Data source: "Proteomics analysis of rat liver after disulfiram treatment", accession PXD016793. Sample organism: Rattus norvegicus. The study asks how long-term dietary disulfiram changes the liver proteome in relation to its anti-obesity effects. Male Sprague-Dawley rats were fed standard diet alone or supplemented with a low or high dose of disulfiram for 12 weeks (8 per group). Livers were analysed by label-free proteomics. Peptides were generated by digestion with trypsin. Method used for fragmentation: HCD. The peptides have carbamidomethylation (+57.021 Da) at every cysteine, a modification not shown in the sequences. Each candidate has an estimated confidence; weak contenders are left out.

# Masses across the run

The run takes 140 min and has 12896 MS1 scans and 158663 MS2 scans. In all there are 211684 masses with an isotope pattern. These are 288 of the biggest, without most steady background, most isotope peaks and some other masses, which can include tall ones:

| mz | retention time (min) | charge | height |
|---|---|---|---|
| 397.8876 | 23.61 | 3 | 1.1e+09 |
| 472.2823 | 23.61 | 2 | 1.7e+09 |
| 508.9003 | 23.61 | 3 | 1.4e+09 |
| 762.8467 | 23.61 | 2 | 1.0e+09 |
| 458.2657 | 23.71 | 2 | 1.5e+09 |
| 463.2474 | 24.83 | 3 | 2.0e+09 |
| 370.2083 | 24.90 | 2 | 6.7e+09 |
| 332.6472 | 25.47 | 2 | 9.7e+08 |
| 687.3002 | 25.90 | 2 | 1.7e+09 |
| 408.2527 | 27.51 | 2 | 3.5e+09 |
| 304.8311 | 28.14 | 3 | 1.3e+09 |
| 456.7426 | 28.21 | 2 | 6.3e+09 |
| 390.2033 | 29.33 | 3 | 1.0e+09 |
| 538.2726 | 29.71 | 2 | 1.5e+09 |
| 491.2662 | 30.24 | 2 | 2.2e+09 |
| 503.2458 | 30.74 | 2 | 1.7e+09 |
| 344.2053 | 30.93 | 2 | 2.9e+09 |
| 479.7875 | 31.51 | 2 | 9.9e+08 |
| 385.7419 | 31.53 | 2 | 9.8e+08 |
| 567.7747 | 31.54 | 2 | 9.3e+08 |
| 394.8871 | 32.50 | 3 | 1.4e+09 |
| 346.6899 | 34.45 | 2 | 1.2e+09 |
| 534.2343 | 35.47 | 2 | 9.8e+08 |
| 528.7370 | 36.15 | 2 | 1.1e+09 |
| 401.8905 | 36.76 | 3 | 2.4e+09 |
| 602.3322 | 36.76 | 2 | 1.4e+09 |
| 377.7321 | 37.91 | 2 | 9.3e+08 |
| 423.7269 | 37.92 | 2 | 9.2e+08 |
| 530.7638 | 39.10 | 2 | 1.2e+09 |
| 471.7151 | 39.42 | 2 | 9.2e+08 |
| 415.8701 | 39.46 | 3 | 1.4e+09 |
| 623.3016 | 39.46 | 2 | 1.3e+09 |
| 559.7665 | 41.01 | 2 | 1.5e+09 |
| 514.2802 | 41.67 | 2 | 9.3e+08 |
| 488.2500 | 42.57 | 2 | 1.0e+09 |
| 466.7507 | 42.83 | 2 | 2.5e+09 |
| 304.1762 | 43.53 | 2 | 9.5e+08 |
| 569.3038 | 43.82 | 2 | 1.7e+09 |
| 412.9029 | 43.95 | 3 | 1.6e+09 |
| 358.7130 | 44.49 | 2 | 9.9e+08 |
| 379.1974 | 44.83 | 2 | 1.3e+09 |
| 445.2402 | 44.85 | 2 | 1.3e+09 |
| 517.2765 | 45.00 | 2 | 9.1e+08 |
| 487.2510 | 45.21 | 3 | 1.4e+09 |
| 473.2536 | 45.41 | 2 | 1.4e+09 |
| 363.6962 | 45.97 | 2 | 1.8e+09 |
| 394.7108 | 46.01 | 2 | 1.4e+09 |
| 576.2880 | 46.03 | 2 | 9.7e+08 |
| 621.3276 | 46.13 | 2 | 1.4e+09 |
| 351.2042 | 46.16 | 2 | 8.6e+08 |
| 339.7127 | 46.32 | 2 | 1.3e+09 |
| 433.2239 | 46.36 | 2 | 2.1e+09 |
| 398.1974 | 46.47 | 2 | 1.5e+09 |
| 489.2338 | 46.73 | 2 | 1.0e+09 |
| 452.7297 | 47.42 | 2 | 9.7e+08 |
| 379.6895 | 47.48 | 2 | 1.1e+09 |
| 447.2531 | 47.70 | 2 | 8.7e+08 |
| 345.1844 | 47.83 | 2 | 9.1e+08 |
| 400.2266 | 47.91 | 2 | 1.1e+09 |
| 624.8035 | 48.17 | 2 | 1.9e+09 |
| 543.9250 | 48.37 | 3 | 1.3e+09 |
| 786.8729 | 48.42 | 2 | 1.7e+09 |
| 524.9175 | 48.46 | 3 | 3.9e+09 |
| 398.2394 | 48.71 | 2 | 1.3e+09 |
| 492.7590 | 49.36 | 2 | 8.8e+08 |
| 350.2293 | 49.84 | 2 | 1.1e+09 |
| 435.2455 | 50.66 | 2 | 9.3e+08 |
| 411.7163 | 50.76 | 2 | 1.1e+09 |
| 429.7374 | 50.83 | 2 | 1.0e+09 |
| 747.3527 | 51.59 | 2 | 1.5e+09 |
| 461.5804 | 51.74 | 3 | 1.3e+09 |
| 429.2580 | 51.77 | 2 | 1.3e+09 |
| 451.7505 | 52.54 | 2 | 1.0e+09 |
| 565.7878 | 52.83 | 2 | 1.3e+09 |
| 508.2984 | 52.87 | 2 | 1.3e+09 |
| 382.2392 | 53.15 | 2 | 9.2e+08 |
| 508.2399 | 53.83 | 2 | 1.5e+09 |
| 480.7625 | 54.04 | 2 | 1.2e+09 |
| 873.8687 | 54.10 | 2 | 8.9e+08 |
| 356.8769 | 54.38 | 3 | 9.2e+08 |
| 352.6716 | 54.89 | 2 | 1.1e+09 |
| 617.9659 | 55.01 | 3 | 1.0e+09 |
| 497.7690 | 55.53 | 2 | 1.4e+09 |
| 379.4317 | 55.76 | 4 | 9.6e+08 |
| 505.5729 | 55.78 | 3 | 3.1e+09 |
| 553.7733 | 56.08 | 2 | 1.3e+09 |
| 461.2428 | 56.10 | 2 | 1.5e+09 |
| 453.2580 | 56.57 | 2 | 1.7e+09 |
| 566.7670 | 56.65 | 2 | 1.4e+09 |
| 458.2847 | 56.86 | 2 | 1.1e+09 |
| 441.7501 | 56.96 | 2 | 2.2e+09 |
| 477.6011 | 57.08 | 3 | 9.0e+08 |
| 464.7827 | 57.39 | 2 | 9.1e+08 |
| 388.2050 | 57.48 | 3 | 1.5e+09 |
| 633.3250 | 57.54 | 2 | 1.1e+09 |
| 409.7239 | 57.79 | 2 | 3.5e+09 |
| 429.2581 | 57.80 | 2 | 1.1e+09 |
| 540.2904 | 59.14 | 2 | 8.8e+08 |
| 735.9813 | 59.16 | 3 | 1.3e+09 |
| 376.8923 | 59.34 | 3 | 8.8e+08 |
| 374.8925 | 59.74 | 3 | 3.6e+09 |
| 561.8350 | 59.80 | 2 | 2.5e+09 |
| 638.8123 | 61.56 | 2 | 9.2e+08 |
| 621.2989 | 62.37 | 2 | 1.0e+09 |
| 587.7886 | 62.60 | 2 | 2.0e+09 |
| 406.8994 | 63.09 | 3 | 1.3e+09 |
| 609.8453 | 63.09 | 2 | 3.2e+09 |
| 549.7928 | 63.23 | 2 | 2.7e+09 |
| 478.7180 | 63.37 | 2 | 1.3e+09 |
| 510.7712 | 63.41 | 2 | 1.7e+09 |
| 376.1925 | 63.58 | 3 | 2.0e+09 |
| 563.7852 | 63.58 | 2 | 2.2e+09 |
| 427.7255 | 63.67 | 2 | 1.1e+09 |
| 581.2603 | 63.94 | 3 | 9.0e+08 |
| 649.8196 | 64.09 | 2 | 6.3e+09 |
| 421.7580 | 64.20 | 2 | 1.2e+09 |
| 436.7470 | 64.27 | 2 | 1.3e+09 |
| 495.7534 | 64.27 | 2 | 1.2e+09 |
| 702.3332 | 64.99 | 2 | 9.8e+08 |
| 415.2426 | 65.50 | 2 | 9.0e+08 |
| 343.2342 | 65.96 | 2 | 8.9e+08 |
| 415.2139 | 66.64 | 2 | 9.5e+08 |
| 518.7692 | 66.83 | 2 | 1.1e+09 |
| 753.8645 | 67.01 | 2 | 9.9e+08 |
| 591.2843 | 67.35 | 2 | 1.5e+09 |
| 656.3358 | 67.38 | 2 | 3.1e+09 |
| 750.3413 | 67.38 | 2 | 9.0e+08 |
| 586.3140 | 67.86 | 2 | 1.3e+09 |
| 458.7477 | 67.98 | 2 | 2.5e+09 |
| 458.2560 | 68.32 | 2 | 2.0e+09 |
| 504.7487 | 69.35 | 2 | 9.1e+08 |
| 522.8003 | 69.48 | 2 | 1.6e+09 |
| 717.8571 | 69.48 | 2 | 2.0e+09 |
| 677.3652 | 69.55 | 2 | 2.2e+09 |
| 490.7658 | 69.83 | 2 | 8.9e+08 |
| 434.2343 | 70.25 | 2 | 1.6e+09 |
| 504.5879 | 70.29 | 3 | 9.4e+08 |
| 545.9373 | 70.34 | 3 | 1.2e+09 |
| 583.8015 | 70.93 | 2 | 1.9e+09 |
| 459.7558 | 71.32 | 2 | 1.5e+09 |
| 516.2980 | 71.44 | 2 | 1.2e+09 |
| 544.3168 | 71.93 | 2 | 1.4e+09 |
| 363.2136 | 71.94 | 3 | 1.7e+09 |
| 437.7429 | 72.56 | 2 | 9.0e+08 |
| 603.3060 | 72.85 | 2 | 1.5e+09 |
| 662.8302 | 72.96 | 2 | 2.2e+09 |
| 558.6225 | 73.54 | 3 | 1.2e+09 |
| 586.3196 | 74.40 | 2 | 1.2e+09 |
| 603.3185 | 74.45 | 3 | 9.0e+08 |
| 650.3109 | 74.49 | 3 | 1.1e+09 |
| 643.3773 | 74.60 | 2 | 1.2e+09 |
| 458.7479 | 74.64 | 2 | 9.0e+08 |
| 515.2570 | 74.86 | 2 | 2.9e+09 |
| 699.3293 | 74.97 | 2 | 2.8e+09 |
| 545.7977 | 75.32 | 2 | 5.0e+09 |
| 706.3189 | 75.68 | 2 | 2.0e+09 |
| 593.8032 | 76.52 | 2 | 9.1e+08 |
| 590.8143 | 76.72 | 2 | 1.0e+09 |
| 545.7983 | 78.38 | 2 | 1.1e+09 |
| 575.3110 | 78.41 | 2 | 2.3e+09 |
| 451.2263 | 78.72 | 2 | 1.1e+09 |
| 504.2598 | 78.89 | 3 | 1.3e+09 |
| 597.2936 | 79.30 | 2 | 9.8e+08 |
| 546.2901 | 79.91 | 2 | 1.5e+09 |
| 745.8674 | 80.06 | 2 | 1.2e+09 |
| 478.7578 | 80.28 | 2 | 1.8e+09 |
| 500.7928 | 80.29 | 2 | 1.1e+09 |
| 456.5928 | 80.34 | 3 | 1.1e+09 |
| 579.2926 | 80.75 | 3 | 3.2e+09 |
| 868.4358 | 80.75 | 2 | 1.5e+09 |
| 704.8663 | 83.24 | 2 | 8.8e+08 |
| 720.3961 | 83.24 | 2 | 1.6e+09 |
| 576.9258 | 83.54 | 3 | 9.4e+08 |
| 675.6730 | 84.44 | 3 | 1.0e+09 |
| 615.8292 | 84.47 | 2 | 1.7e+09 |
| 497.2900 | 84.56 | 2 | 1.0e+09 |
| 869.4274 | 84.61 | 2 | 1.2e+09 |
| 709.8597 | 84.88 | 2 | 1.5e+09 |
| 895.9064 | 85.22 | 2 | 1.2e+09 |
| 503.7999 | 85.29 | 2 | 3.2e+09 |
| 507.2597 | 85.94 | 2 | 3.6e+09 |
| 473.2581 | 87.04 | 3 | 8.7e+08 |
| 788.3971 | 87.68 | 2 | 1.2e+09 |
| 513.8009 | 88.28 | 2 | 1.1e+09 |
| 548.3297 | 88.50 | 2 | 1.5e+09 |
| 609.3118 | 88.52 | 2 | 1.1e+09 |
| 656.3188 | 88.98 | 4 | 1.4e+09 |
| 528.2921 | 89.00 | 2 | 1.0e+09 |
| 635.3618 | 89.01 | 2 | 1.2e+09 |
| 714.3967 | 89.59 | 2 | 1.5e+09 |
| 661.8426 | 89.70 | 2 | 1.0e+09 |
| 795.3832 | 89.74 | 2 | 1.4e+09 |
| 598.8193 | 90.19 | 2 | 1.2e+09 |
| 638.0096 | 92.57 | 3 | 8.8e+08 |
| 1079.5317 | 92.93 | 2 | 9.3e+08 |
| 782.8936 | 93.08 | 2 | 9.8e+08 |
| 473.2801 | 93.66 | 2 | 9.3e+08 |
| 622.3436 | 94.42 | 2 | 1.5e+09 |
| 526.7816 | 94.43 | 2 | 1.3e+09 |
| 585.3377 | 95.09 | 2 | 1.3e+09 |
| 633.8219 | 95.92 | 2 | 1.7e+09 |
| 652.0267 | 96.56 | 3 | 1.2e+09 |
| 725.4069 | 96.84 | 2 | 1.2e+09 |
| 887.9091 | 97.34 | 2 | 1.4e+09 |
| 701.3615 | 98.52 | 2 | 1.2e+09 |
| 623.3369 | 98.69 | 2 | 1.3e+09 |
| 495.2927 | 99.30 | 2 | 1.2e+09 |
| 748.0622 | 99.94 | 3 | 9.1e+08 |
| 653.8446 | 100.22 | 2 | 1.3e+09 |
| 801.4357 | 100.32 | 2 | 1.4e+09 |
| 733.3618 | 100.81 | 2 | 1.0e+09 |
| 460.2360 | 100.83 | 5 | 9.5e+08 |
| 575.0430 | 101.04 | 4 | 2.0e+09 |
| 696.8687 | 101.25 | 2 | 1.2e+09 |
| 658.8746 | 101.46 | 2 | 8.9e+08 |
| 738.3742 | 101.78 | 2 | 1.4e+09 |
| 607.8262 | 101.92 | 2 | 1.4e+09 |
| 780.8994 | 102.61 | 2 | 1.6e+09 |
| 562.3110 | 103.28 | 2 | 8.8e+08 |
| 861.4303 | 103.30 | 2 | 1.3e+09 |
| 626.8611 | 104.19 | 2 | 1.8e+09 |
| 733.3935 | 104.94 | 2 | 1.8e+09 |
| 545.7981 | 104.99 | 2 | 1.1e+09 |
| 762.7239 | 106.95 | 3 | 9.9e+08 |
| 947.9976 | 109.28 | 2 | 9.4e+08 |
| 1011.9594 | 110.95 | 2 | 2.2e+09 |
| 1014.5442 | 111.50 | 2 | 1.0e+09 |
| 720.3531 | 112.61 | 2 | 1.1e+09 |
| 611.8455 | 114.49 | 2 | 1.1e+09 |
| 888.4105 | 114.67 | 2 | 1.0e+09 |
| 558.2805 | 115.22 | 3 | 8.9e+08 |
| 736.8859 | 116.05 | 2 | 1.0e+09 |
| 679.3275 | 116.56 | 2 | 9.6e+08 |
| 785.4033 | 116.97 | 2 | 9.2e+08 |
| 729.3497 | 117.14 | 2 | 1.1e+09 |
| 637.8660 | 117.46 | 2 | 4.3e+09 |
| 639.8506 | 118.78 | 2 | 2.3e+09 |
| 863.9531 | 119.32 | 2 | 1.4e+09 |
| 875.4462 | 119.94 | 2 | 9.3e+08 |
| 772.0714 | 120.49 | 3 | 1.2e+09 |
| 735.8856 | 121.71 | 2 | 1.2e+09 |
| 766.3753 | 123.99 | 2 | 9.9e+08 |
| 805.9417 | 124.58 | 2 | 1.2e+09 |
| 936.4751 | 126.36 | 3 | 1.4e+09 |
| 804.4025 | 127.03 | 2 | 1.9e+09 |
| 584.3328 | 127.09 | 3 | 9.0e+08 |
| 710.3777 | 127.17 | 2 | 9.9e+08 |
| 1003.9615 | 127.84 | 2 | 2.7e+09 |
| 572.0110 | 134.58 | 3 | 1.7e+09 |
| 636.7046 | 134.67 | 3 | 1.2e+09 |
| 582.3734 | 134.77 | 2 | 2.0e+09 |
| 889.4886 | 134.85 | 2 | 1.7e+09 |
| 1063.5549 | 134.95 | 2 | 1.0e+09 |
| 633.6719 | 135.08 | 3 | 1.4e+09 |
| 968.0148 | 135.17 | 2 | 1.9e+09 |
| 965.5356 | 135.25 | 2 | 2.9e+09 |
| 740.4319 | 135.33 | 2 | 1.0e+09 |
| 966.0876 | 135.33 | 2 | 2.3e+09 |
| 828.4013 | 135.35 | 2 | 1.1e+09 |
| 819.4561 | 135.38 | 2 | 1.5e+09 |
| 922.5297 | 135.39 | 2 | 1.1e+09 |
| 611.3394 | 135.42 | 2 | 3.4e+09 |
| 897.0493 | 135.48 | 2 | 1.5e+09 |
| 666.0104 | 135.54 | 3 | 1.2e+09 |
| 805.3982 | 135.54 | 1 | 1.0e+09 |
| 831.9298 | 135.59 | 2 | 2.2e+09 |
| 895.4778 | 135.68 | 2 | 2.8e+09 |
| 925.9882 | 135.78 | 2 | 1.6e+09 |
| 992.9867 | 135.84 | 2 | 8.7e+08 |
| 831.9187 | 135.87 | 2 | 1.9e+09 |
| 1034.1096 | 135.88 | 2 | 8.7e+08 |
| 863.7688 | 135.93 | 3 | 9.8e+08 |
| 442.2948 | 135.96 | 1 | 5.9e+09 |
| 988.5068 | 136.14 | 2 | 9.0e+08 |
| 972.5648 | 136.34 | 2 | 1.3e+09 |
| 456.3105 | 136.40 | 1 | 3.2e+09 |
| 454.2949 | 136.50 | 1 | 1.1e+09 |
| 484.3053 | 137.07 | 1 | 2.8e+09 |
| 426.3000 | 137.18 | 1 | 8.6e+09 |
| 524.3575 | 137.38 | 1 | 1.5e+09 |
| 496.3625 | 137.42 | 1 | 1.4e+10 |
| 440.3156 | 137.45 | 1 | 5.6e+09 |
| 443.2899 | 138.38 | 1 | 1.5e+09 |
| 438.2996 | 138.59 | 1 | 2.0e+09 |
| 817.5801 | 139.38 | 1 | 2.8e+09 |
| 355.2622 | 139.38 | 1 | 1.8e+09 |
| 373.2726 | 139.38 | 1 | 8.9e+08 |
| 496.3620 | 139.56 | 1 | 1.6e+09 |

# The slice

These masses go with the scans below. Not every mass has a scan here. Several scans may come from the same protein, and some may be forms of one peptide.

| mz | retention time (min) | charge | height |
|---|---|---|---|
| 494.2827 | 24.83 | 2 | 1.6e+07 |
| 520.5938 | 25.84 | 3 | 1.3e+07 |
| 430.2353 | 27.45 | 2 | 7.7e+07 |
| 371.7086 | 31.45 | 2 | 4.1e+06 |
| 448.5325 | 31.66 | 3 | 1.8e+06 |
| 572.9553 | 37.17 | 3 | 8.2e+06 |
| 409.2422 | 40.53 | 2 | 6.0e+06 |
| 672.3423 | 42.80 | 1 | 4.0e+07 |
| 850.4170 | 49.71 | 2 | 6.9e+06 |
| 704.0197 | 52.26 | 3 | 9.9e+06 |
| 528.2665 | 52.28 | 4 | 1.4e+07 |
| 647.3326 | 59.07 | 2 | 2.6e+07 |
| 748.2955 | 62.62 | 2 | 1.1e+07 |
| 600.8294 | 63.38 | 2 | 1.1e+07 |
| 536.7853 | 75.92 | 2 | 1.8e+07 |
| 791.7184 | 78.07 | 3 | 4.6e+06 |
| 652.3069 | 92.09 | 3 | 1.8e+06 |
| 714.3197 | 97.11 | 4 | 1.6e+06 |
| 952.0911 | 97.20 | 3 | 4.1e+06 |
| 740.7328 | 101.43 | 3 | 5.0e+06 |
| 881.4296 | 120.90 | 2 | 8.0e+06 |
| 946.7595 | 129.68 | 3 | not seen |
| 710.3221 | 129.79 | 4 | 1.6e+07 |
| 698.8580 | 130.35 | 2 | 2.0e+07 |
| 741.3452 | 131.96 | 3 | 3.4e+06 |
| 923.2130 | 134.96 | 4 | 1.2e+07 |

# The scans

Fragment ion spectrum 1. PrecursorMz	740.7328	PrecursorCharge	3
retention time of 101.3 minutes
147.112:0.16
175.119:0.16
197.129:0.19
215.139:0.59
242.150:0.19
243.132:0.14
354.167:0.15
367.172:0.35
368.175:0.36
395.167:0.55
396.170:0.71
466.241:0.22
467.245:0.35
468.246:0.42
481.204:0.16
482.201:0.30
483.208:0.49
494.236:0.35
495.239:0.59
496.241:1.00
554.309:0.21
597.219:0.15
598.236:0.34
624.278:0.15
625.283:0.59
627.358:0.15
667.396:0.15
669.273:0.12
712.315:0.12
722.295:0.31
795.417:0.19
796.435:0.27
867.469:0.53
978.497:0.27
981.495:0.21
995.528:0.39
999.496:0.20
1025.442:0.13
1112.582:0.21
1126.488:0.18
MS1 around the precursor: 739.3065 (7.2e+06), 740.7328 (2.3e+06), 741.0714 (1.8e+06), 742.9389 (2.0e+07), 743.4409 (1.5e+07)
Peak identities: 147.112 -> y1 +K, 554.309 -> y5, 667.396 -> y6 +I, 796.435 -> y7 +E, 867.469 -> y8 +A, 995.528 -> y9 +Q, 243.132 -> b2 +EI, 999.496 -> b8, 1112.582 -> b9 +L, 978.497 -> y9-NH3, 354.167 -> b3-H2O, 483.208 -> b4-H2O, 981.495 -> b8-H2O, 215.139 -> a2, 494.236 -> int EIHN
Likeliest peptide: EIEELKQELIQAEIHNGVK (near certain)

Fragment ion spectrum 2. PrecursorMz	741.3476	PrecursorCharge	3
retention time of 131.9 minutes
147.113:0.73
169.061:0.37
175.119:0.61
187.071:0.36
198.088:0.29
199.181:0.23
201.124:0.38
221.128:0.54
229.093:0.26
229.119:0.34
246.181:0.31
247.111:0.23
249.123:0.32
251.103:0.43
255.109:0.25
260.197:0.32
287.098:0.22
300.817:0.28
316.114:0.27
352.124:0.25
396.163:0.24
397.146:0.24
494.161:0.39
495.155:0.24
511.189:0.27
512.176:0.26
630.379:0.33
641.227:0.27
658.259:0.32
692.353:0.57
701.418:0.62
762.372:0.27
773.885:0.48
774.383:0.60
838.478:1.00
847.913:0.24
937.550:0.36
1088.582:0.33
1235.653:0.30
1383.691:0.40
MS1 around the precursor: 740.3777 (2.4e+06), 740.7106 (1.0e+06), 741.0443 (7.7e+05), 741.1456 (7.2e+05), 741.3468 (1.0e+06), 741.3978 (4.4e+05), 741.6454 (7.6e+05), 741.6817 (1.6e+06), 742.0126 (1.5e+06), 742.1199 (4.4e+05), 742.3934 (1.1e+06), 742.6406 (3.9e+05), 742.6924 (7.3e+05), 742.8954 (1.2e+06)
Peak identities: 147.113 -> y1 +K, 260.197 -> y2 +L, 630.379 -> y5 +LEQ, 701.418 -> y6 +A, 838.478 -> y7 +H, 937.550 -> y8 +V, 1383.691 -> y12, 692.353 -> y12++, 773.885 -> y13++ +Y, 187.071 -> b2 +EG, 169.061 -> b2-H2O, 397.146 -> b5-H2O, 511.189 -> b6-H2O, 512.176 -> b6-NH3, 658.259 -> b7-H2O, 229.093 -> int NN, 316.114 -> int GEE, 774.383 -> y13++ M+1
Likeliest peptide: EGGGNNFYGEEMVHALEQLK (very likely)

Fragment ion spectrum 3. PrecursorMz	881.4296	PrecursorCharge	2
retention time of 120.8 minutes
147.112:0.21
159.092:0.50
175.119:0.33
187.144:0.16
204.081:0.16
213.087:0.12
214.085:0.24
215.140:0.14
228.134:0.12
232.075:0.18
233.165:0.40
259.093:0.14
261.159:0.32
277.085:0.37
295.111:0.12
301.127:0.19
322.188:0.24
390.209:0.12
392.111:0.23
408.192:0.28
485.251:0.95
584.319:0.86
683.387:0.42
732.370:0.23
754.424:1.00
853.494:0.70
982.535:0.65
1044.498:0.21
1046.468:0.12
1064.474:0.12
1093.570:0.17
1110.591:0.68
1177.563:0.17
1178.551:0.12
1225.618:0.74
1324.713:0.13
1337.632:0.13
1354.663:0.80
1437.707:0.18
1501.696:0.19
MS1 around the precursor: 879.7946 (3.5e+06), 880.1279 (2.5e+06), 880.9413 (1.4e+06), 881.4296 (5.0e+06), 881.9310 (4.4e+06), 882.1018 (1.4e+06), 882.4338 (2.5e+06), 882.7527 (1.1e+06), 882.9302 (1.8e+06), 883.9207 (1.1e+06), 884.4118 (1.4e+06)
Peak identities: 175.119 -> y1 +R, 322.188 -> y2 +F, 485.251 -> y3 +Y, 584.319 -> y4 +V, 683.387 -> y5 +V, 754.424 -> y6 +A, 853.494 -> y7 +V, 982.535 -> y8 +E, 1110.591 -> y9 +Q, 1225.618 -> y10 +D, 1354.663 -> y11 +E, 1501.696 -> y12 +M[Oxidation], 261.159 -> b2 +LF, 408.192 -> b3 +M[Oxidation], 1178.551 -> b10, 1093.570 -> y9-NH3, 1337.632 -> y11-NH3, 1437.707 -> y12-CH4SO, 233.165 -> a2, 277.085 -> int M[Oxidation]E, 295.111 -> int FM[Oxidation], 392.111 -> int M[Oxidation]ED
Likeliest peptide: LFM[Oxidation]EDQEVAVVYFR (near certain)

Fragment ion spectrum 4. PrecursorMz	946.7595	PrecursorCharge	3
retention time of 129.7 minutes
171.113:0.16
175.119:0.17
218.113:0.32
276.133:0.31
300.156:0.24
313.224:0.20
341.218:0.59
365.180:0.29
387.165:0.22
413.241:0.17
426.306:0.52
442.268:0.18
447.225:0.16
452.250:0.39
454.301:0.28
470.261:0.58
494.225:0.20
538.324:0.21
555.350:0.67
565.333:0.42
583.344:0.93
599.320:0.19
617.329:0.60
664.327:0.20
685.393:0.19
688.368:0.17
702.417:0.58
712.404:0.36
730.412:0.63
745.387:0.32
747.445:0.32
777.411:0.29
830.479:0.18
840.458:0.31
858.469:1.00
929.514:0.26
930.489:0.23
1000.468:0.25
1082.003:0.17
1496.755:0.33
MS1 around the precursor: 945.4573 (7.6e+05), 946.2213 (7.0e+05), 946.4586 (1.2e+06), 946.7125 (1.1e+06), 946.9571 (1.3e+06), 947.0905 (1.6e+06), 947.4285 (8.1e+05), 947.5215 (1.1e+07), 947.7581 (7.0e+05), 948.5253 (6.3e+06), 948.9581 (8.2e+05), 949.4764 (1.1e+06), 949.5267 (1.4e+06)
Peak identities: 175.119 -> y1 +R, 777.411 -> y13++, 1000.468 -> y17++, 1082.003 -> y18++ +Y
Likeliest peptide: EGGGNNFYGEEMVHALEQLKDSEER (toss-up)

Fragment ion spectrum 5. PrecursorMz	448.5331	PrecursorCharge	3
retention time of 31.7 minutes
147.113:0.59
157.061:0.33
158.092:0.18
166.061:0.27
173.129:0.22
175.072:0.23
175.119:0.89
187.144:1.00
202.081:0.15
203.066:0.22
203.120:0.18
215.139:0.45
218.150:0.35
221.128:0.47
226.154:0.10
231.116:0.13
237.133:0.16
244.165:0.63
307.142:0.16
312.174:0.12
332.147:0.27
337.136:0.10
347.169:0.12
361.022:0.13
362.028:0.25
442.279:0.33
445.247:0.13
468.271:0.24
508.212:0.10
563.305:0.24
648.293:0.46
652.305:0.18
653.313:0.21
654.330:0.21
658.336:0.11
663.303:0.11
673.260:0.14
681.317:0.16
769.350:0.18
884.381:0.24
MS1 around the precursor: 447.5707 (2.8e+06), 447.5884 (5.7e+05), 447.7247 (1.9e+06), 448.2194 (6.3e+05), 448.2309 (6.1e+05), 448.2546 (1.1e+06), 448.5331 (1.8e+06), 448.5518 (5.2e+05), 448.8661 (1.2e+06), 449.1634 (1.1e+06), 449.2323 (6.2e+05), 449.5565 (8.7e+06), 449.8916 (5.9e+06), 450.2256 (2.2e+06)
Peak identities: 175.119 -> y1 +R, 312.174 -> y2 +H, 468.271 -> y4 +GV, 654.330 -> y6 +GE, 769.350 -> y7 +D, 884.381 -> y8 +D, 203.066 -> b2 +SD, 158.092 -> y1-NH3, 175.072 -> a2
Likeliest peptide: SDGSLDDGEGVHR (near certain)

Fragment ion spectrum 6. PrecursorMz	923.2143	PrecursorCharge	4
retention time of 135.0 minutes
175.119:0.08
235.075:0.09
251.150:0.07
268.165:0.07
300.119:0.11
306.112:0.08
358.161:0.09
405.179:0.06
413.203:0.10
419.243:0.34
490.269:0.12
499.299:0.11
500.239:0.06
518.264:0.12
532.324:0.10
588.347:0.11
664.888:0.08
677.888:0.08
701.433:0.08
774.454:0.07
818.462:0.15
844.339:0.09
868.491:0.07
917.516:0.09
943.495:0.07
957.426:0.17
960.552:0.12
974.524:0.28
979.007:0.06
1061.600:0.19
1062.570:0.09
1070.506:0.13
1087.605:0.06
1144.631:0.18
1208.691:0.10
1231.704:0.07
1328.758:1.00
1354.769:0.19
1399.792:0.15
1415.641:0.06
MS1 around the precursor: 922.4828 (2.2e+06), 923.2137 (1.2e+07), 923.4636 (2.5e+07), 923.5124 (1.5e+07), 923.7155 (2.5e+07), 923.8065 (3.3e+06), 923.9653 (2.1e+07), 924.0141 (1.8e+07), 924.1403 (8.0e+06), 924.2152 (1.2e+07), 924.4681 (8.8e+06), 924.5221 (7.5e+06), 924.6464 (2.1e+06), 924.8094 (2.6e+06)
Peak identities: 175.119 -> y1 +R, 1208.691 -> y10, 917.516 -> y17++
Likeliest peptide: ATFAGLYSLDMGEEGDQAVAEALAAPSHFVLKPQR (toss-up)

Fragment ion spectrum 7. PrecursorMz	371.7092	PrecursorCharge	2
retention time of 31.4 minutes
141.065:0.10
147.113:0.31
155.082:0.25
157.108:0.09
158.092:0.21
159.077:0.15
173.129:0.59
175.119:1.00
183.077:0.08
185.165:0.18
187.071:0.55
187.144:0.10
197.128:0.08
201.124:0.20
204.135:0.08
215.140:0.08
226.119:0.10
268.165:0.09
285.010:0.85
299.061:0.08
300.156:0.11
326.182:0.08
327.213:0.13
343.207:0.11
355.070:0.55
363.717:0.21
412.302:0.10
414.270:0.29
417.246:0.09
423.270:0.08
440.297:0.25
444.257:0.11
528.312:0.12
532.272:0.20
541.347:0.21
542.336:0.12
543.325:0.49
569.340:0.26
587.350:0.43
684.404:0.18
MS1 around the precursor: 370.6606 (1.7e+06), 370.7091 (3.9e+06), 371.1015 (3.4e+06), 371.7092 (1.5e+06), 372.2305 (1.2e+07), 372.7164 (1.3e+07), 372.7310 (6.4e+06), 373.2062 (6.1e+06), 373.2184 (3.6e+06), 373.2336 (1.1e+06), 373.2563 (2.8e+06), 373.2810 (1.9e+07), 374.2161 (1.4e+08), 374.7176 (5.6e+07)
Peak identities: 147.113 -> y1 +K, 414.270 -> y4 +PGI, 542.336 -> y6 +GA, 183.077 -> b2-H2O
Likeliest peptide: EAGAPGIK (toss-up)

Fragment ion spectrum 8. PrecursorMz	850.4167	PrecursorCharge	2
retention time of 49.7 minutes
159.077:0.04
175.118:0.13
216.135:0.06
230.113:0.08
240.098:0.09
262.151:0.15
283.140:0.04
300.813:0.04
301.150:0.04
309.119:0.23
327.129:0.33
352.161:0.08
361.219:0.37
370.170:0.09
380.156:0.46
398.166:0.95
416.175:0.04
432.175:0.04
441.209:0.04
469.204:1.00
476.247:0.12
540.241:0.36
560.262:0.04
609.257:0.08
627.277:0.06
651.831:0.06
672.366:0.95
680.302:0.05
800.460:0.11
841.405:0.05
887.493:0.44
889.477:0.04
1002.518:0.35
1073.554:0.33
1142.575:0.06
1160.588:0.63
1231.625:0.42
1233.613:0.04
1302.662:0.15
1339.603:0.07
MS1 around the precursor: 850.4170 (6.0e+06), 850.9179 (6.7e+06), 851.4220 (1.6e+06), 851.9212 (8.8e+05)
Peak identities: 175.118 -> y1 +R, 262.151 -> y2 +S, 361.219 -> y3 +V, 476.247 -> y4 +D, 672.366 -> y6 +PV, 800.460 -> y7 +K, 887.493 -> y8 +S, 1002.518 -> y9 +D, 1073.554 -> y10 +A, 1160.588 -> y11 +S, 1231.625 -> y12 +A, 1302.662 -> y13 +A, 651.831 -> y13++, 240.098 -> b2 +[Gln->pyro-Glu]-QQ, 327.129 -> b3 +S, 398.166 -> b4 +A, 469.204 -> b5 +A, 540.241 -> b6 +A, 627.277 -> b7 +S, 1339.603 -> b14, 1142.575 -> y11-H2O, 309.119 -> b3-H2O, 380.156 -> b4-H2O, 609.257 -> b7-H2O, 680.302 -> b8-H2O, 370.170 -> a4, 441.209 -> a5, 841.405 -> precursor-H2O++, 159.077 -> int SA, 216.135 -> int SK, 230.113 -> int SAA, 301.150 -> int SAAA
Likeliest peptide: [Gln->pyro-Glu]-QQSAAASADSKPVDVSR (near certain)

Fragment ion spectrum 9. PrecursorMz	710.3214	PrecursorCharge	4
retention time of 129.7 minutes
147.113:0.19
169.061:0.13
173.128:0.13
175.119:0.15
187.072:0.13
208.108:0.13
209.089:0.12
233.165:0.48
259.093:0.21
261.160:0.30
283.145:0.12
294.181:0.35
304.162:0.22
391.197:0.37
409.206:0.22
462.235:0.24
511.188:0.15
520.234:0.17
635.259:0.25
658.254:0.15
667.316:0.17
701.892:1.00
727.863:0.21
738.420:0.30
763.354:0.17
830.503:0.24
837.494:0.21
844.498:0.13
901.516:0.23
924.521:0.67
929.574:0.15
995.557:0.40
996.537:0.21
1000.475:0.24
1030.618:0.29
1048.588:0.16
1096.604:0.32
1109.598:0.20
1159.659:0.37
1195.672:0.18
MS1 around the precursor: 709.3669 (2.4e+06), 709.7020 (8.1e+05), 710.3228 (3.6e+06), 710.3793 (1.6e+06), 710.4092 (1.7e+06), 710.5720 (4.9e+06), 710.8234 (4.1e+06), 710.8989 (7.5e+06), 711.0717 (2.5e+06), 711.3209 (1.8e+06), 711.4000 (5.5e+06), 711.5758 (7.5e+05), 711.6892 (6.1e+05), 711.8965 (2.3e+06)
Compared with scan 2, this peptide measures about 616.24 Da heavier. Recurring here: scan 2's b2. Moved by the same mass, divided by the ion's charge: scan 2's y1 to 763.354 (y6 here), y12++ to 1000.475 (y17++ here).
Peak identities: 175.119 -> y1 +R, 304.162 -> y2 +E, 520.234 -> y4 +SE, 635.259 -> y5 +D, 763.354 -> y6 +K, 727.863 -> y12++, 1000.475 -> y17++, 667.316 -> y17+++, 187.072 -> b2 +EG, 169.061 -> b2-H2O, 511.188 -> b6-H2O, 658.254 -> b7-H2O
Likeliest peptide: EGGGNNFYGEEMVHALEQLKDSEER (very likely)
Likely co-fragmented peptide: QPVTASVSMLIFK, 2+, precursor 710.90. Ions: 147.113 -> y1, 294.181 -> y2, 738.420 -> y6, 837.494 -> y7, 924.521 -> y8, 995.557 -> y9, 1096.604 -> y10, 1195.672 -> y11

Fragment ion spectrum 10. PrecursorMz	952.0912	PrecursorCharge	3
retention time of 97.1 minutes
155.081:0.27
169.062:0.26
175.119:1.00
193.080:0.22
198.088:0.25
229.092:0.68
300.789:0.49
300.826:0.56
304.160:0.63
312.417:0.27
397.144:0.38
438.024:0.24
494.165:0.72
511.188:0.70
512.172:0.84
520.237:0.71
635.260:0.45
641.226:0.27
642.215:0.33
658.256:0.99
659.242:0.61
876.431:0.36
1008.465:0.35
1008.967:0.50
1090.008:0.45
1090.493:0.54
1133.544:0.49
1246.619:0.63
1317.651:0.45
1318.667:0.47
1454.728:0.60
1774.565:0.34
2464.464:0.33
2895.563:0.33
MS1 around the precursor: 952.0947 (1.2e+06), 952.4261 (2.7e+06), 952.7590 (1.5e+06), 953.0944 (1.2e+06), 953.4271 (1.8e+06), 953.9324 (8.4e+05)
Against scan 9, this peptide measures about 16.00 Da heavier. The peaks in common include that scan's y1, y2, y4 and y5. Moved by the same mass, divided by the ion's charge: that scan's y17++ to 1008.465.
Peak identities: 175.119 -> y1 +R, 304.160 -> y2 +E, 520.237 -> y4 +SE, 635.260 -> y5 +D, 876.431 -> y7 +LK, 1133.544 -> y9 +EQ, 1246.619 -> y10 +L, 1317.651 -> y11 +A, 1454.728 -> y12 +H, 1008.465 -> y17++, 1090.008 -> y18++ +Y, 169.062 -> b2-H2O, 397.144 -> b5-H2O, 511.188 -> b6-H2O, 512.172 -> b6-NH3, 658.256 -> b7-H2O, 659.242 -> b7-NH3, 229.092 -> int NN, 1008.967 -> y17++ M+1
Likeliest peptide: EGGGNNFYGEEM[Oxidation]VHALEQLKDSEER (very likely)

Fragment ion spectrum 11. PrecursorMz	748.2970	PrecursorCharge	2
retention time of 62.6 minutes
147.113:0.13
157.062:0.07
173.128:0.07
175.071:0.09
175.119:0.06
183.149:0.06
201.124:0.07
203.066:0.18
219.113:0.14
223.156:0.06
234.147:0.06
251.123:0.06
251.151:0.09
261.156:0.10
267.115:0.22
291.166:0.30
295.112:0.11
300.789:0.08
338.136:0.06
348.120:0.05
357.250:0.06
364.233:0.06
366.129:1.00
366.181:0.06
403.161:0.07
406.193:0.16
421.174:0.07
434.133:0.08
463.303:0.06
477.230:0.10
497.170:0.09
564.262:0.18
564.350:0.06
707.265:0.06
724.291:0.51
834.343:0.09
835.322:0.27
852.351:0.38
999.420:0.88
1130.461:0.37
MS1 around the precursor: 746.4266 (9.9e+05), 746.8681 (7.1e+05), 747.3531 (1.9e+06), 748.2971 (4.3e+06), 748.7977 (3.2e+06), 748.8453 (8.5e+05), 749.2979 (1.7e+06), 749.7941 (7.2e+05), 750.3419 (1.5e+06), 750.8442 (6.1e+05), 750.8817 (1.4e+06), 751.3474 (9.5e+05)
Peak identities: 147.113 -> y1 +K, 234.147 -> y2 +S, 291.166 -> y3 +G, 406.193 -> y4 +D, 477.230 -> y5 +A, 564.262 -> y6 +S, 724.291 -> y7 +C, 852.351 -> y8 +Q, 999.420 -> y9 +F, 1130.461 -> y10 +M, 203.066 -> b2 +SD, 366.129 -> b3 +Y, 497.170 -> b4 +M, 707.265 -> y7-NH3, 834.343 -> y8-H2O, 835.322 -> y8-NH3, 348.120 -> b3-H2O, 175.071 -> a2, 338.136 -> a3, 267.115 -> int YM-CO, 295.112 -> int YM, 434.133 -> int CSAD
Likeliest peptide: SDYMFQCSADGSK (near certain)

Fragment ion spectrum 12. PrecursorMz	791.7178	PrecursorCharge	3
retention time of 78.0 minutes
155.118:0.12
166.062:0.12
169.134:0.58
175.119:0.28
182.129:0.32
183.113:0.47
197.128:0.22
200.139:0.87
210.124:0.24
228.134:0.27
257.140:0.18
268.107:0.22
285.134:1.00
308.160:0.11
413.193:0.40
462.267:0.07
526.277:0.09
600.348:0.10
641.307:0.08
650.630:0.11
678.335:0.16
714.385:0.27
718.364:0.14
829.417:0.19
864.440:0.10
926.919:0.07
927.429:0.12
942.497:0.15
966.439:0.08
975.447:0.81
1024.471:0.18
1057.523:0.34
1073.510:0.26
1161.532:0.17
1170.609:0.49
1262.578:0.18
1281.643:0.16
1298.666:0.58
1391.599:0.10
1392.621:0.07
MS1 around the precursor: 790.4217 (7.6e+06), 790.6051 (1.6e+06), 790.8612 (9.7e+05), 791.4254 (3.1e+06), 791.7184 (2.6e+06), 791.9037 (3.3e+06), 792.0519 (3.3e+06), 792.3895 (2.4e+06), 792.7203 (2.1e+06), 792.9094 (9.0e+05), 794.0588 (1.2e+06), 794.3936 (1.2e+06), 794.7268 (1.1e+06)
Peak identities: 175.119 -> y1 +R, 462.267 -> y4 +SVT, 678.335 -> y6 +SE, 864.440 -> y8 +SV, 1024.471 -> y9 +C, 1161.532 -> y10 +H, 1262.578 -> y11 +T, 926.919 -> y17++, 975.447 -> y18++ +P, 1073.510 -> y20++ +PV, 228.134 -> b2 +QV, 966.439 -> y18-H2O++, 210.124 -> b2-H2O, 308.160 -> b3-NH3, 200.139 -> a2, 927.429 -> y17++ M+1
Likeliest peptide: QVPVPSSSSLETHCSVSESVTR (near certain)
Likely co-fragmented peptide: FHQLDIDNPQSIR, 2+, precursor 791.90. Ions: 285.134 -> b2, 413.193 -> b3, 526.277 -> b4, 600.348 -> y5, 641.307 -> b5, 714.385 -> y6, 829.417 -> y7, 942.497 -> y8, 1057.523 -> y9, 1170.609 -> y10, 1298.666 -> y11

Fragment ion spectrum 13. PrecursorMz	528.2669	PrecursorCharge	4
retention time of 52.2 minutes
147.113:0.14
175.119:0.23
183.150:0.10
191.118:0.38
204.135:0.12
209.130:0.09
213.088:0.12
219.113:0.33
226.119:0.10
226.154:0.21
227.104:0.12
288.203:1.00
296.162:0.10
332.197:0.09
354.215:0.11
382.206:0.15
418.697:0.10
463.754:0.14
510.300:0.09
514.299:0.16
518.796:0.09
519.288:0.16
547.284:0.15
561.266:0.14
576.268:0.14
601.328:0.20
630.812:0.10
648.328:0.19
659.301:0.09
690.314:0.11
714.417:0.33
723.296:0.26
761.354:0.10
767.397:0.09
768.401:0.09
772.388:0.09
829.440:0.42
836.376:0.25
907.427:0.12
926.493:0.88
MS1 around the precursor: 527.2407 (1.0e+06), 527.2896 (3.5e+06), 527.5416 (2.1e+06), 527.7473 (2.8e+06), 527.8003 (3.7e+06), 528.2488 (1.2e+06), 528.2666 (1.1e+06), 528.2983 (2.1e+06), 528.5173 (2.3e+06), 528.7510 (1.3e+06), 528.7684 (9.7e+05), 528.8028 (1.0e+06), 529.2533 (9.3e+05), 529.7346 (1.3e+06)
Peak identities: 175.119 -> y1 +R, 288.203 -> y2 +L, 547.284 -> y5 +GSD, 648.328 -> y6 +T, 630.812 -> y11++, 296.162 -> b6-NH3++, 659.301 -> b12-NH3++, 354.215 -> int KPQ
Likeliest peptide: DGPLKPQNPEEEKTGSDLR (very likely)
Likely co-fragmented peptide: KPDLSPELR, 2+, precursor 527.80. Ions: 226.154 -> b2, 514.299 -> y4, 601.328 -> y5, 714.417 -> y6, 767.397 -> b7, 829.440 -> y7, 926.493 -> y8

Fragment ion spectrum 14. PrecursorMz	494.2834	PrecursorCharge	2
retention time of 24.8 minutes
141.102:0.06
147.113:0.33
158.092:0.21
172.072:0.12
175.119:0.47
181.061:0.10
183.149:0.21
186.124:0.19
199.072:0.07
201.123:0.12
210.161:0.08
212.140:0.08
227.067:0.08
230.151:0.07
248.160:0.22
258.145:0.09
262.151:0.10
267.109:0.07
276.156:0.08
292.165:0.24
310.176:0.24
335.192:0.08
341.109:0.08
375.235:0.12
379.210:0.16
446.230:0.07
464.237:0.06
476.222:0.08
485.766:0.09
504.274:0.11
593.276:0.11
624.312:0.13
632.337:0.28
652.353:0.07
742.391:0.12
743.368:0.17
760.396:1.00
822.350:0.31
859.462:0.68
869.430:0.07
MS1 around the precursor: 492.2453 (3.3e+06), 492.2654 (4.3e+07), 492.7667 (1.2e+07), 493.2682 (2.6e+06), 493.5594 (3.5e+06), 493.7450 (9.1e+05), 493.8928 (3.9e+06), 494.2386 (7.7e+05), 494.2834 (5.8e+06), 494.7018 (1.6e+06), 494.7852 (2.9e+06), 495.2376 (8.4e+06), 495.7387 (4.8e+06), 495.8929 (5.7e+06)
Peak identities: 175.119 -> y1 +R, 262.151 -> y2 +S, 375.235 -> y3 +L, 504.274 -> y4 +E, 632.337 -> y5 +Q, 760.396 -> y6 +Q, 859.462 -> y7 +V, 158.092 -> y1-NH3, 742.391 -> y6-H2O, 743.368 -> y6-NH3, 210.161 -> b2-H2O, 485.766 -> precursor-NH3++, 201.123 -> int LS
Likeliest peptide: KVQQELSR (near certain)

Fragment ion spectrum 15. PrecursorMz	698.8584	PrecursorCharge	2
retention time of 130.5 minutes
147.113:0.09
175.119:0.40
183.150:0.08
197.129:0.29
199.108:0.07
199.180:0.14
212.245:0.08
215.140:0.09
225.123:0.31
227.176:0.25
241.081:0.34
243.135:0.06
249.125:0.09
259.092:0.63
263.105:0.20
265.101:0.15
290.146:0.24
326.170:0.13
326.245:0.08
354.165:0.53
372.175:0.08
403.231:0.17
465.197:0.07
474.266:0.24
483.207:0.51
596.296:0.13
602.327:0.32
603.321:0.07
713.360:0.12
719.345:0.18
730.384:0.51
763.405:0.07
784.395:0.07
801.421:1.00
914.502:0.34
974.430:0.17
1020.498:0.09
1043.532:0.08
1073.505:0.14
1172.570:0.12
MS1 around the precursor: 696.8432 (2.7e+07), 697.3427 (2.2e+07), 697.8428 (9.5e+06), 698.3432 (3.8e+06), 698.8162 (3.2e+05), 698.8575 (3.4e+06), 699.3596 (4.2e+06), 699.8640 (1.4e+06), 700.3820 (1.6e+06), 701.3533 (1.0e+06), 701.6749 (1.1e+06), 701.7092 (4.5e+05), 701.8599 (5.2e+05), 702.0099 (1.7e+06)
Peak identities: 175.119 -> y1 +R, 290.146 -> y2 +D, 403.231 -> y3 +I, 474.266 -> y4 +A, 602.327 -> y5 +Q, 730.384 -> y6 +Q, 801.421 -> y7 +A, 914.502 -> y8 +L, 225.123 -> b2 +[Gln->pyro-Glu]-QL, 354.165 -> b3 +E, 483.207 -> b4 +E, 596.296 -> b5 +L, 713.360 -> y6-NH3, 784.395 -> y7-NH3, 465.197 -> b4-H2O, 197.129 -> a2, 326.170 -> a3, 215.140 -> int LE-CO, 241.081 -> int EE-H2O, 243.135 -> int LE, 259.092 -> int EE, 372.175 -> int LEE
Likeliest peptide: [Gln->pyro-Glu]-QLEELAQQAIDR (near certain)

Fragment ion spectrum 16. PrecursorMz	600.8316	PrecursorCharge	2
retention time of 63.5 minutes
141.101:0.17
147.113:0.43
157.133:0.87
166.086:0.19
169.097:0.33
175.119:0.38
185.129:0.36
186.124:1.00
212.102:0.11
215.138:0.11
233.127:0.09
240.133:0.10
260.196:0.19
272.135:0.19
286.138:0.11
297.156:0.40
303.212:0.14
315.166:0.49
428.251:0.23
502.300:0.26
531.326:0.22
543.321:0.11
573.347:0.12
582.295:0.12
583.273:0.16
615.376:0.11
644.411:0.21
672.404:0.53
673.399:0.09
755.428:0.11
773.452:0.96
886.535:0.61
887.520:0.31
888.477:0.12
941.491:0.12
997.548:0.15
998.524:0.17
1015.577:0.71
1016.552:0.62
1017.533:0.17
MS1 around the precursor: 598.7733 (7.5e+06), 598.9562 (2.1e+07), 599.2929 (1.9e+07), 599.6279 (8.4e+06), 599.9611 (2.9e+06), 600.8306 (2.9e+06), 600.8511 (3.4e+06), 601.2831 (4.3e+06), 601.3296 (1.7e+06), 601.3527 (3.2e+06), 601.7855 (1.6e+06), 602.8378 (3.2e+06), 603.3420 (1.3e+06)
Peak identities: 147.113 -> y1 +K, 303.212 -> y2 +R, 531.326 -> y4 +LD, 644.411 -> y5 +L, 773.452 -> y6 +E, 185.129 -> b2 +AI, 998.524 -> y8-H2O, 157.133 -> a2
Likeliest peptide: AIENELLDRK (near certain)

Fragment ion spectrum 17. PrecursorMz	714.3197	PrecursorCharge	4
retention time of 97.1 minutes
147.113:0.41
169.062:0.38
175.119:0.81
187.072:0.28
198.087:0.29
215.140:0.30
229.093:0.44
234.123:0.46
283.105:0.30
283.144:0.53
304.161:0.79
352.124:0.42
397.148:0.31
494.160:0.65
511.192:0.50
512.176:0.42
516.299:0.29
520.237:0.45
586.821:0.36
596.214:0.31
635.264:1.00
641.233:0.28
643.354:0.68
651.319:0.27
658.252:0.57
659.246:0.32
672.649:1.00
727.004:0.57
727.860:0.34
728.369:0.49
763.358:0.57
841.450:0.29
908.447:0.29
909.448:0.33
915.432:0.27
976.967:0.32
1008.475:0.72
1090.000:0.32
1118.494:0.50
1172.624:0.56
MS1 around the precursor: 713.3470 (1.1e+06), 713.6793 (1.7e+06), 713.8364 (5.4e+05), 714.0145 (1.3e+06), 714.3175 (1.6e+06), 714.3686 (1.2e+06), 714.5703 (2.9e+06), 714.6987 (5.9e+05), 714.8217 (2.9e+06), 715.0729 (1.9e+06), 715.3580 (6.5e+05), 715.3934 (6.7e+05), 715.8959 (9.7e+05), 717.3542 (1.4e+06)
The same neutral mass as scan 10, at another charge and at about the same time. The peaks in common include scan 10's y1, y2, y4, y5, y17++ and y18++.
Peak identities: 175.119 -> y1 +R, 304.161 -> y2 +E, 520.237 -> y4 +SE, 635.264 -> y5 +D, 763.358 -> y6 +K, 727.860 -> y12++, 915.432 -> y15++ +EM[Oxidation]V, 1008.475 -> y17++ +GE, 672.649 -> y17+++, 1090.000 -> y18++ +Y, 727.004 -> y18+++, 187.072 -> b2 +EG, 169.062 -> b2-H2O, 283.105 -> b4-H2O, 397.148 -> b5-H2O, 511.192 -> b6-H2O, 512.176 -> b6-NH3, 658.252 -> b7-H2O, 659.246 -> b7-NH3, 229.093 -> int NN
Likeliest peptide: EGGGNNFYGEEM[Oxidation]VHALEQLKDSEER (very likely)

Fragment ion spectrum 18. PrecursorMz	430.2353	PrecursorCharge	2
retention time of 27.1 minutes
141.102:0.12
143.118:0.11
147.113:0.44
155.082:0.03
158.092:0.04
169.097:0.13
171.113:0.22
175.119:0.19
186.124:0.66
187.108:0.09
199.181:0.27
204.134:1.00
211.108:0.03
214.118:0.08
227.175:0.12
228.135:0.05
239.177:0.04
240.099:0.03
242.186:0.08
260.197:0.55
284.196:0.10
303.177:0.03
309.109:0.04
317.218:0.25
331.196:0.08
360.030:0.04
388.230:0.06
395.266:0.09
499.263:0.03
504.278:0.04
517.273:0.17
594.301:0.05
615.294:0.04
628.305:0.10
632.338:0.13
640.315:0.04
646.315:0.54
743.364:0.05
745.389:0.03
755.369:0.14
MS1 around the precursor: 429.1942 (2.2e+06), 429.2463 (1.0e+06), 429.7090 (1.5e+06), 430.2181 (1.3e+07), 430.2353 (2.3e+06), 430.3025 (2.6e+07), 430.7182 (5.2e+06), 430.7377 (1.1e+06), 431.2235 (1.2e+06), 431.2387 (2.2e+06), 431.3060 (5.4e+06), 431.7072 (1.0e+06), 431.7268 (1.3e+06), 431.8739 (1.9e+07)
Peak identities: 175.119 -> y1 +R, 504.278 -> y4 +ELS, 632.338 -> y5 +Q, 228.135 -> b2 +VQ, 158.092 -> y1-NH3, 743.364 -> y6-NH3, 211.108 -> b2-NH3
Likeliest peptide: VQQELSR (toss-up)

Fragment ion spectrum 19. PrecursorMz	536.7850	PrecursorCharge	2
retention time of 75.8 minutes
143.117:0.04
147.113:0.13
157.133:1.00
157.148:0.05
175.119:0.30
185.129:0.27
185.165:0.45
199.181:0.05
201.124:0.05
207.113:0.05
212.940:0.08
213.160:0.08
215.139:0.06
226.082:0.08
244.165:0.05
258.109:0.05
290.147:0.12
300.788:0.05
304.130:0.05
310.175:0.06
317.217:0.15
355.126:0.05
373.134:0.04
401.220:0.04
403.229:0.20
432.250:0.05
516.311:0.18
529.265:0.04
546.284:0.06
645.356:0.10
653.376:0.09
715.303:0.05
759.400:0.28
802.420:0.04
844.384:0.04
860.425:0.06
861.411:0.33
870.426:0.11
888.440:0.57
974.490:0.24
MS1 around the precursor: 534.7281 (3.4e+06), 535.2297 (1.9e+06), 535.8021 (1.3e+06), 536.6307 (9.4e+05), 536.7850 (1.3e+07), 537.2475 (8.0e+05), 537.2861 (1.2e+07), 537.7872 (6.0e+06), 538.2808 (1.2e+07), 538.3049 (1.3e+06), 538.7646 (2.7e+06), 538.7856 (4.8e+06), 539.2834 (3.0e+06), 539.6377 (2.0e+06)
Compared with scan 16, the neutral mass is about 128.09 Da lighter. Shared peaks include scan 16's b2. Moved by the same mass: that scan's y2 to 175.119 (y1 here), y4 to 403.229 (y3 here), y5 to 516.311 (y4 here), y6 to 645.356 (y5 here).
Peak identities: 175.119 -> y1 +R, 290.147 -> y2 +D, 403.229 -> y3 +L, 516.311 -> y4 +L, 645.356 -> y5 +E, 759.400 -> y6 +N, 888.440 -> y7 +E, 185.129 -> b2 +AI, 870.426 -> y7-H2O, 157.133 -> a2, 355.126 -> int ENE-H2O, 373.134 -> int ENE
Likeliest peptide: AIENELLDR (near certain)

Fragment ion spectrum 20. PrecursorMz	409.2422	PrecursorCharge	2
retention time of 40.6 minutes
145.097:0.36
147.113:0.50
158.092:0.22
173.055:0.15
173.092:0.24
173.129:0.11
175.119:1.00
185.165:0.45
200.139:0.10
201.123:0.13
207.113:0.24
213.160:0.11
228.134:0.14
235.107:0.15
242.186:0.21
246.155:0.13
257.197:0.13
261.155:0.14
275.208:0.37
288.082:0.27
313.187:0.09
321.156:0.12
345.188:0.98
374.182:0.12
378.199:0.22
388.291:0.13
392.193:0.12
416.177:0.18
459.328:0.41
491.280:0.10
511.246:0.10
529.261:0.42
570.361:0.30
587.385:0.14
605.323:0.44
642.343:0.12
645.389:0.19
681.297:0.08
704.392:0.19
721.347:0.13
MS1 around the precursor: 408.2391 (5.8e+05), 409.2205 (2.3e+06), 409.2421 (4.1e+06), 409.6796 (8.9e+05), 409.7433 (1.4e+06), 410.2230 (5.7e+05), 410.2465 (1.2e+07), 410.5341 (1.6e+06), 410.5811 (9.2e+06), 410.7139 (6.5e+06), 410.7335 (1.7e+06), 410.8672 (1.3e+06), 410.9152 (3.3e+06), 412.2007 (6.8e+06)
Peak identities: 147.113 -> y1 +K, 378.199 -> y4 +GSS, 491.280 -> y5 +L, 605.323 -> y6 +N, 704.392 -> y7 +V, 213.160 -> b2 +IV, 185.165 -> a2
Likeliest peptide: IVNLGSSK (likely)

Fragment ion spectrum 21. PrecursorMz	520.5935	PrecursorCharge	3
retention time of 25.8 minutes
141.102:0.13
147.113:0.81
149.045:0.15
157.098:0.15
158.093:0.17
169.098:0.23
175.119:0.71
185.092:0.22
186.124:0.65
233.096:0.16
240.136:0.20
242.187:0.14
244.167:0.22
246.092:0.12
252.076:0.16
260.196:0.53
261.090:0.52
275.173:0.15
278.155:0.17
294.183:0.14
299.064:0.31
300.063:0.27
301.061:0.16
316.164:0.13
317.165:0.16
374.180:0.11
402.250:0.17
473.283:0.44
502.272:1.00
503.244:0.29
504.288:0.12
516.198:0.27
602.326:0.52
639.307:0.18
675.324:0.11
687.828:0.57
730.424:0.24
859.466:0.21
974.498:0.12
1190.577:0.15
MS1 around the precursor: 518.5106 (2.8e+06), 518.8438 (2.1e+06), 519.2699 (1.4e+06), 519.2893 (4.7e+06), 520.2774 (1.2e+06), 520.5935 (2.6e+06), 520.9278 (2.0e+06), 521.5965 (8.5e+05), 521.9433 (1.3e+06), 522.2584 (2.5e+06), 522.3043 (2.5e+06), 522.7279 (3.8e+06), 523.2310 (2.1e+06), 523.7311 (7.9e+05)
Peak identities: 175.119 -> y1 +R, 402.250 -> y4 +GGL, 473.283 -> y5 +A, 602.326 -> y6 +E, 730.424 -> y7 +K, 859.466 -> y8 +E, 974.498 -> y9 +D, 1190.577 -> y11 +SE, 639.307 -> y12++ +S, 687.828 -> y13++ +P, 186.124 -> b2 +GK, 158.093 -> y1-NH3, 169.098 -> b2-NH3, 516.198 -> int PSSED
Likeliest peptide: GKPSSEDEKEAGGLR (near certain)

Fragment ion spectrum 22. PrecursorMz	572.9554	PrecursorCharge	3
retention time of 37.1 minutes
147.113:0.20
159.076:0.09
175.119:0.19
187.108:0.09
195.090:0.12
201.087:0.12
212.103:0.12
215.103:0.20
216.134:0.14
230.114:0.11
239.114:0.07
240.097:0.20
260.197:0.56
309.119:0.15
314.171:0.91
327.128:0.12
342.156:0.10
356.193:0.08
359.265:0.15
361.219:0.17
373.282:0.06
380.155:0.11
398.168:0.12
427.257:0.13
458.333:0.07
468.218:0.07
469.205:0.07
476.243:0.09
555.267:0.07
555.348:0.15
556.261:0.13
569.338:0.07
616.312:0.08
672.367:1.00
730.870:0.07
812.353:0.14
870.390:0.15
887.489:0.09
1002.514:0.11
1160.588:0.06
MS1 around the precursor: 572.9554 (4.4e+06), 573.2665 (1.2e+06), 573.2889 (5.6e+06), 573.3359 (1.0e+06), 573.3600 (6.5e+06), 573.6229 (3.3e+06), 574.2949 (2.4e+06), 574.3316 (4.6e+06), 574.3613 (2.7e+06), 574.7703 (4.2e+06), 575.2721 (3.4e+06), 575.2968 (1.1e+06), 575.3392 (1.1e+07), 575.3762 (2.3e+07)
Against scan 8, the neutral mass is about 17.03 Da heavier. The peaks in common include scan 8's y1, y3, y4, y6, y8, y9 and y11.
Peak identities: 175.119 -> y1 +R, 361.219 -> y3 +VS, 476.243 -> y4 +D, 672.367 -> y6 +PV, 887.489 -> y8 +SK, 1002.514 -> y9 +D, 1160.588 -> y11 +SA, 616.312 -> y12++ +A, 730.870 -> y15++ +SAA, 230.114 -> y4-NH3++, 239.114 -> b2-H2O, 240.097 -> b2-NH3, 327.128 -> b3-NH3, 398.168 -> b4-NH3, 468.218 -> b5-H2O, 469.205 -> b5-NH3, 812.353 -> b9-H2O, 159.076 -> int SA, 187.108 -> int VS, 215.103 -> int VD, 216.134 -> int SK, 314.171 -> int VDV
Likeliest peptide: QQSAAASADSKPVDVSR (near certain)

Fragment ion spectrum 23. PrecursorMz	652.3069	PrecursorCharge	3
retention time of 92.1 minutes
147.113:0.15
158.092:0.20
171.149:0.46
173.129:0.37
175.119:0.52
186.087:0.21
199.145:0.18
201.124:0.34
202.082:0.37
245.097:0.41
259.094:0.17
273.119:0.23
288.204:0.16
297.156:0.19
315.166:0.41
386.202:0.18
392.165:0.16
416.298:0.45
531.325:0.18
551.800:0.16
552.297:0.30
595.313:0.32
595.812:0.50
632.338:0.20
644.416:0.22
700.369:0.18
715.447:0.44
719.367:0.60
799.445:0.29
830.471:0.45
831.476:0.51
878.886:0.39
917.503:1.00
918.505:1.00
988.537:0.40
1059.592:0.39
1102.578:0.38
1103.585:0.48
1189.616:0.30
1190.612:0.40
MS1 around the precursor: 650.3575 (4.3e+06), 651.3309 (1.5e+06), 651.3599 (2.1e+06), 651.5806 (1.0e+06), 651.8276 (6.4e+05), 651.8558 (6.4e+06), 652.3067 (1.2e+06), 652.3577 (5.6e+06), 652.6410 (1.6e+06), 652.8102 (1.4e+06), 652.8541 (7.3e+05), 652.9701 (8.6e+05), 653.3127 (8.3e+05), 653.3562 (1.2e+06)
Peak identities: 175.119 -> y1 +R, 288.204 -> y2 +L, 416.298 -> y3 +K, 158.092 -> y1-NH3
Likeliest peptide: CVCPDAYTGILCEKLR (long shot)
Likely co-fragmented peptide: PM[Oxidation]FIVNTNVPR, 2+, precursor 652.35. Ions: 245.097 -> b2, 392.165 -> b3, 700.369 -> y6, 799.445 -> y7, 1059.592 -> y9

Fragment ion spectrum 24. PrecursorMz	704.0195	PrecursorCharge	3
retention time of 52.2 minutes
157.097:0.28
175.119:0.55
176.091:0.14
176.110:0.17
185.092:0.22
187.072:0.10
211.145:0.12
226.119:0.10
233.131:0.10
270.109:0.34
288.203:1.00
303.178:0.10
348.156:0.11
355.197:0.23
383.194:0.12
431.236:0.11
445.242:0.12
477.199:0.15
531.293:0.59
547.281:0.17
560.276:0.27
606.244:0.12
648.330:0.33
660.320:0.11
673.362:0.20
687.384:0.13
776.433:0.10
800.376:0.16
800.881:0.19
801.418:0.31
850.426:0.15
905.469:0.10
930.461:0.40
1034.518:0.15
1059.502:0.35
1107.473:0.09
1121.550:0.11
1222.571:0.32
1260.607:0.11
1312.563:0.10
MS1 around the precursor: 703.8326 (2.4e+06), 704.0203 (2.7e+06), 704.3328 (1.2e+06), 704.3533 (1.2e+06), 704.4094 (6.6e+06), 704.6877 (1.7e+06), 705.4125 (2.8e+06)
The same neutral mass as scan 13, in a different charge state and at about the same time. The peaks in common include scan 13's y1, y2, y5 and y6.
Peak identities: 175.119 -> y1 +R, 288.203 -> y2 +L, 547.281 -> y5 +GSD, 648.330 -> y6 +T, 776.433 -> y7 +K, 905.469 -> y8 +E, 1034.518 -> y9 +E, 1260.607 -> y11 +PE, 800.376 -> y14++ +PQN, 270.109 -> b3 +DGP, 383.194 -> b4 +L, 930.461 -> b9-NH3, 1059.502 -> b10-NH3, 355.197 -> a4, 211.145 -> int PL, 226.119 -> int PQ, 800.881 -> y14++ M+1
Likeliest peptide: DGPLKPQNPEEEKTGSDLR (near certain)

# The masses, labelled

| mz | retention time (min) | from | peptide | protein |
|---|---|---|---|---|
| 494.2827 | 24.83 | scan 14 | KVQQELSR | Gss |
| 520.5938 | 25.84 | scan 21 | GKPSSEDEKEAGGLR | Slc39a7 |
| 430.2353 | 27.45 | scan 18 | VQQELSR (only a guess) | Gss (or a close relative), if the peptide is right |
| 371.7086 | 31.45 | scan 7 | EAGAPGIK (uncertain) | Slc39a7, if the peptide is right |
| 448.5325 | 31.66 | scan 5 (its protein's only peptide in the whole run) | SDGSLDDGEGVHR | Serinc1 (rests on one peptide) |
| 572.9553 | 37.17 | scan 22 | QQSAAASADSKPVDVSR | Aimp1 |
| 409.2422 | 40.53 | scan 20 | IVNLGSSK (uncertain) | - |
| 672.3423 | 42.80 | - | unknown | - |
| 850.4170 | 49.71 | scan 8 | [Gln->pyro-Glu]-QQSAAASADSKPVDVSR | Aimp1 |
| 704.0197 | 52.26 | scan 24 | DGPLKPQNPEEEKTGSDLR | Slc39a7 |
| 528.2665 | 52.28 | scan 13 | DGPLKPQNPEEEKTGSDLR | Slc39a7 |
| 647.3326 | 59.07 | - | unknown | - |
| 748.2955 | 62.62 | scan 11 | SDYMFQCSADGSK | Gss |
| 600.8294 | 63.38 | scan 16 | AIENELLDRK | Gss |
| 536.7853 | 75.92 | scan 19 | AIENELLDR | Gss |
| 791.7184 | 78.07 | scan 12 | QVPVPSSSSLETHCSVSESVTR | Aimp1 |
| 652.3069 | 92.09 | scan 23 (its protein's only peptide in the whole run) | CVCPDAYTGILCEKLR (only a guess) | Ntng1, if the peptide is right (rests on one peptide) |
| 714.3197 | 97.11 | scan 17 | EGGGNNFYGEEM[Oxidation]VHALEQLKDSEER | Gss |
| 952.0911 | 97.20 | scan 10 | EGGGNNFYGEEM[Oxidation]VHALEQLKDSEER | Gss |
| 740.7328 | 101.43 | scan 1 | EIEELKQELIQAEIHNGVK | Aimp1 |
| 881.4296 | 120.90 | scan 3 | LFM[Oxidation]EDQEVAVVYFR | Gss |
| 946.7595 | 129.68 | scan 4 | EGGGNNFYGEEMVHALEQLKDSEER (uncertain) | Gss, if the peptide is right |
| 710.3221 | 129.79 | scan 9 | EGGGNNFYGEEMVHALEQLKDSEER | Gss |
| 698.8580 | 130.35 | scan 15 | [Gln->pyro-Glu]-QLEELAQQAIDR | Gss |
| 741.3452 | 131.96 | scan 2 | EGGGNNFYGEEMVHALEQLK | Gss |
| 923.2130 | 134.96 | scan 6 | ATFAGLYSLDMGEEGDQAVAEALAAPSHFVLKPQR (uncertain) | Gss, if the peptide is right |

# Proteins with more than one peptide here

- Scans 1, 8, 12 and 22: 3 peptides of Aminoacyl tRNA synthetase complex-interacting multifunctional protein 1 (Aimp1, Q4G079). These scans cover residues 73-113 and 147-163 of its 321 residues.
- Scans 2, 3, 9, 10, 11, 14, 15, 16, 17 and 19: 8 peptides of Glutathione synthetase (Gss, P46413). These scans cover residues 14-25, 126-138, 222-231, 254-267, 306-313 and 368-392 of its 474 residues. Scans 4, 6 and 18 may belong here too.
- Scans 13, 21 and 24: 2 peptides of Zinc transporter SLC39A7 (Slc39a7, Q6MGB4). These scans cover residues 272-286 and 297-315 of its 468 residues. Scan 7 may belong here too.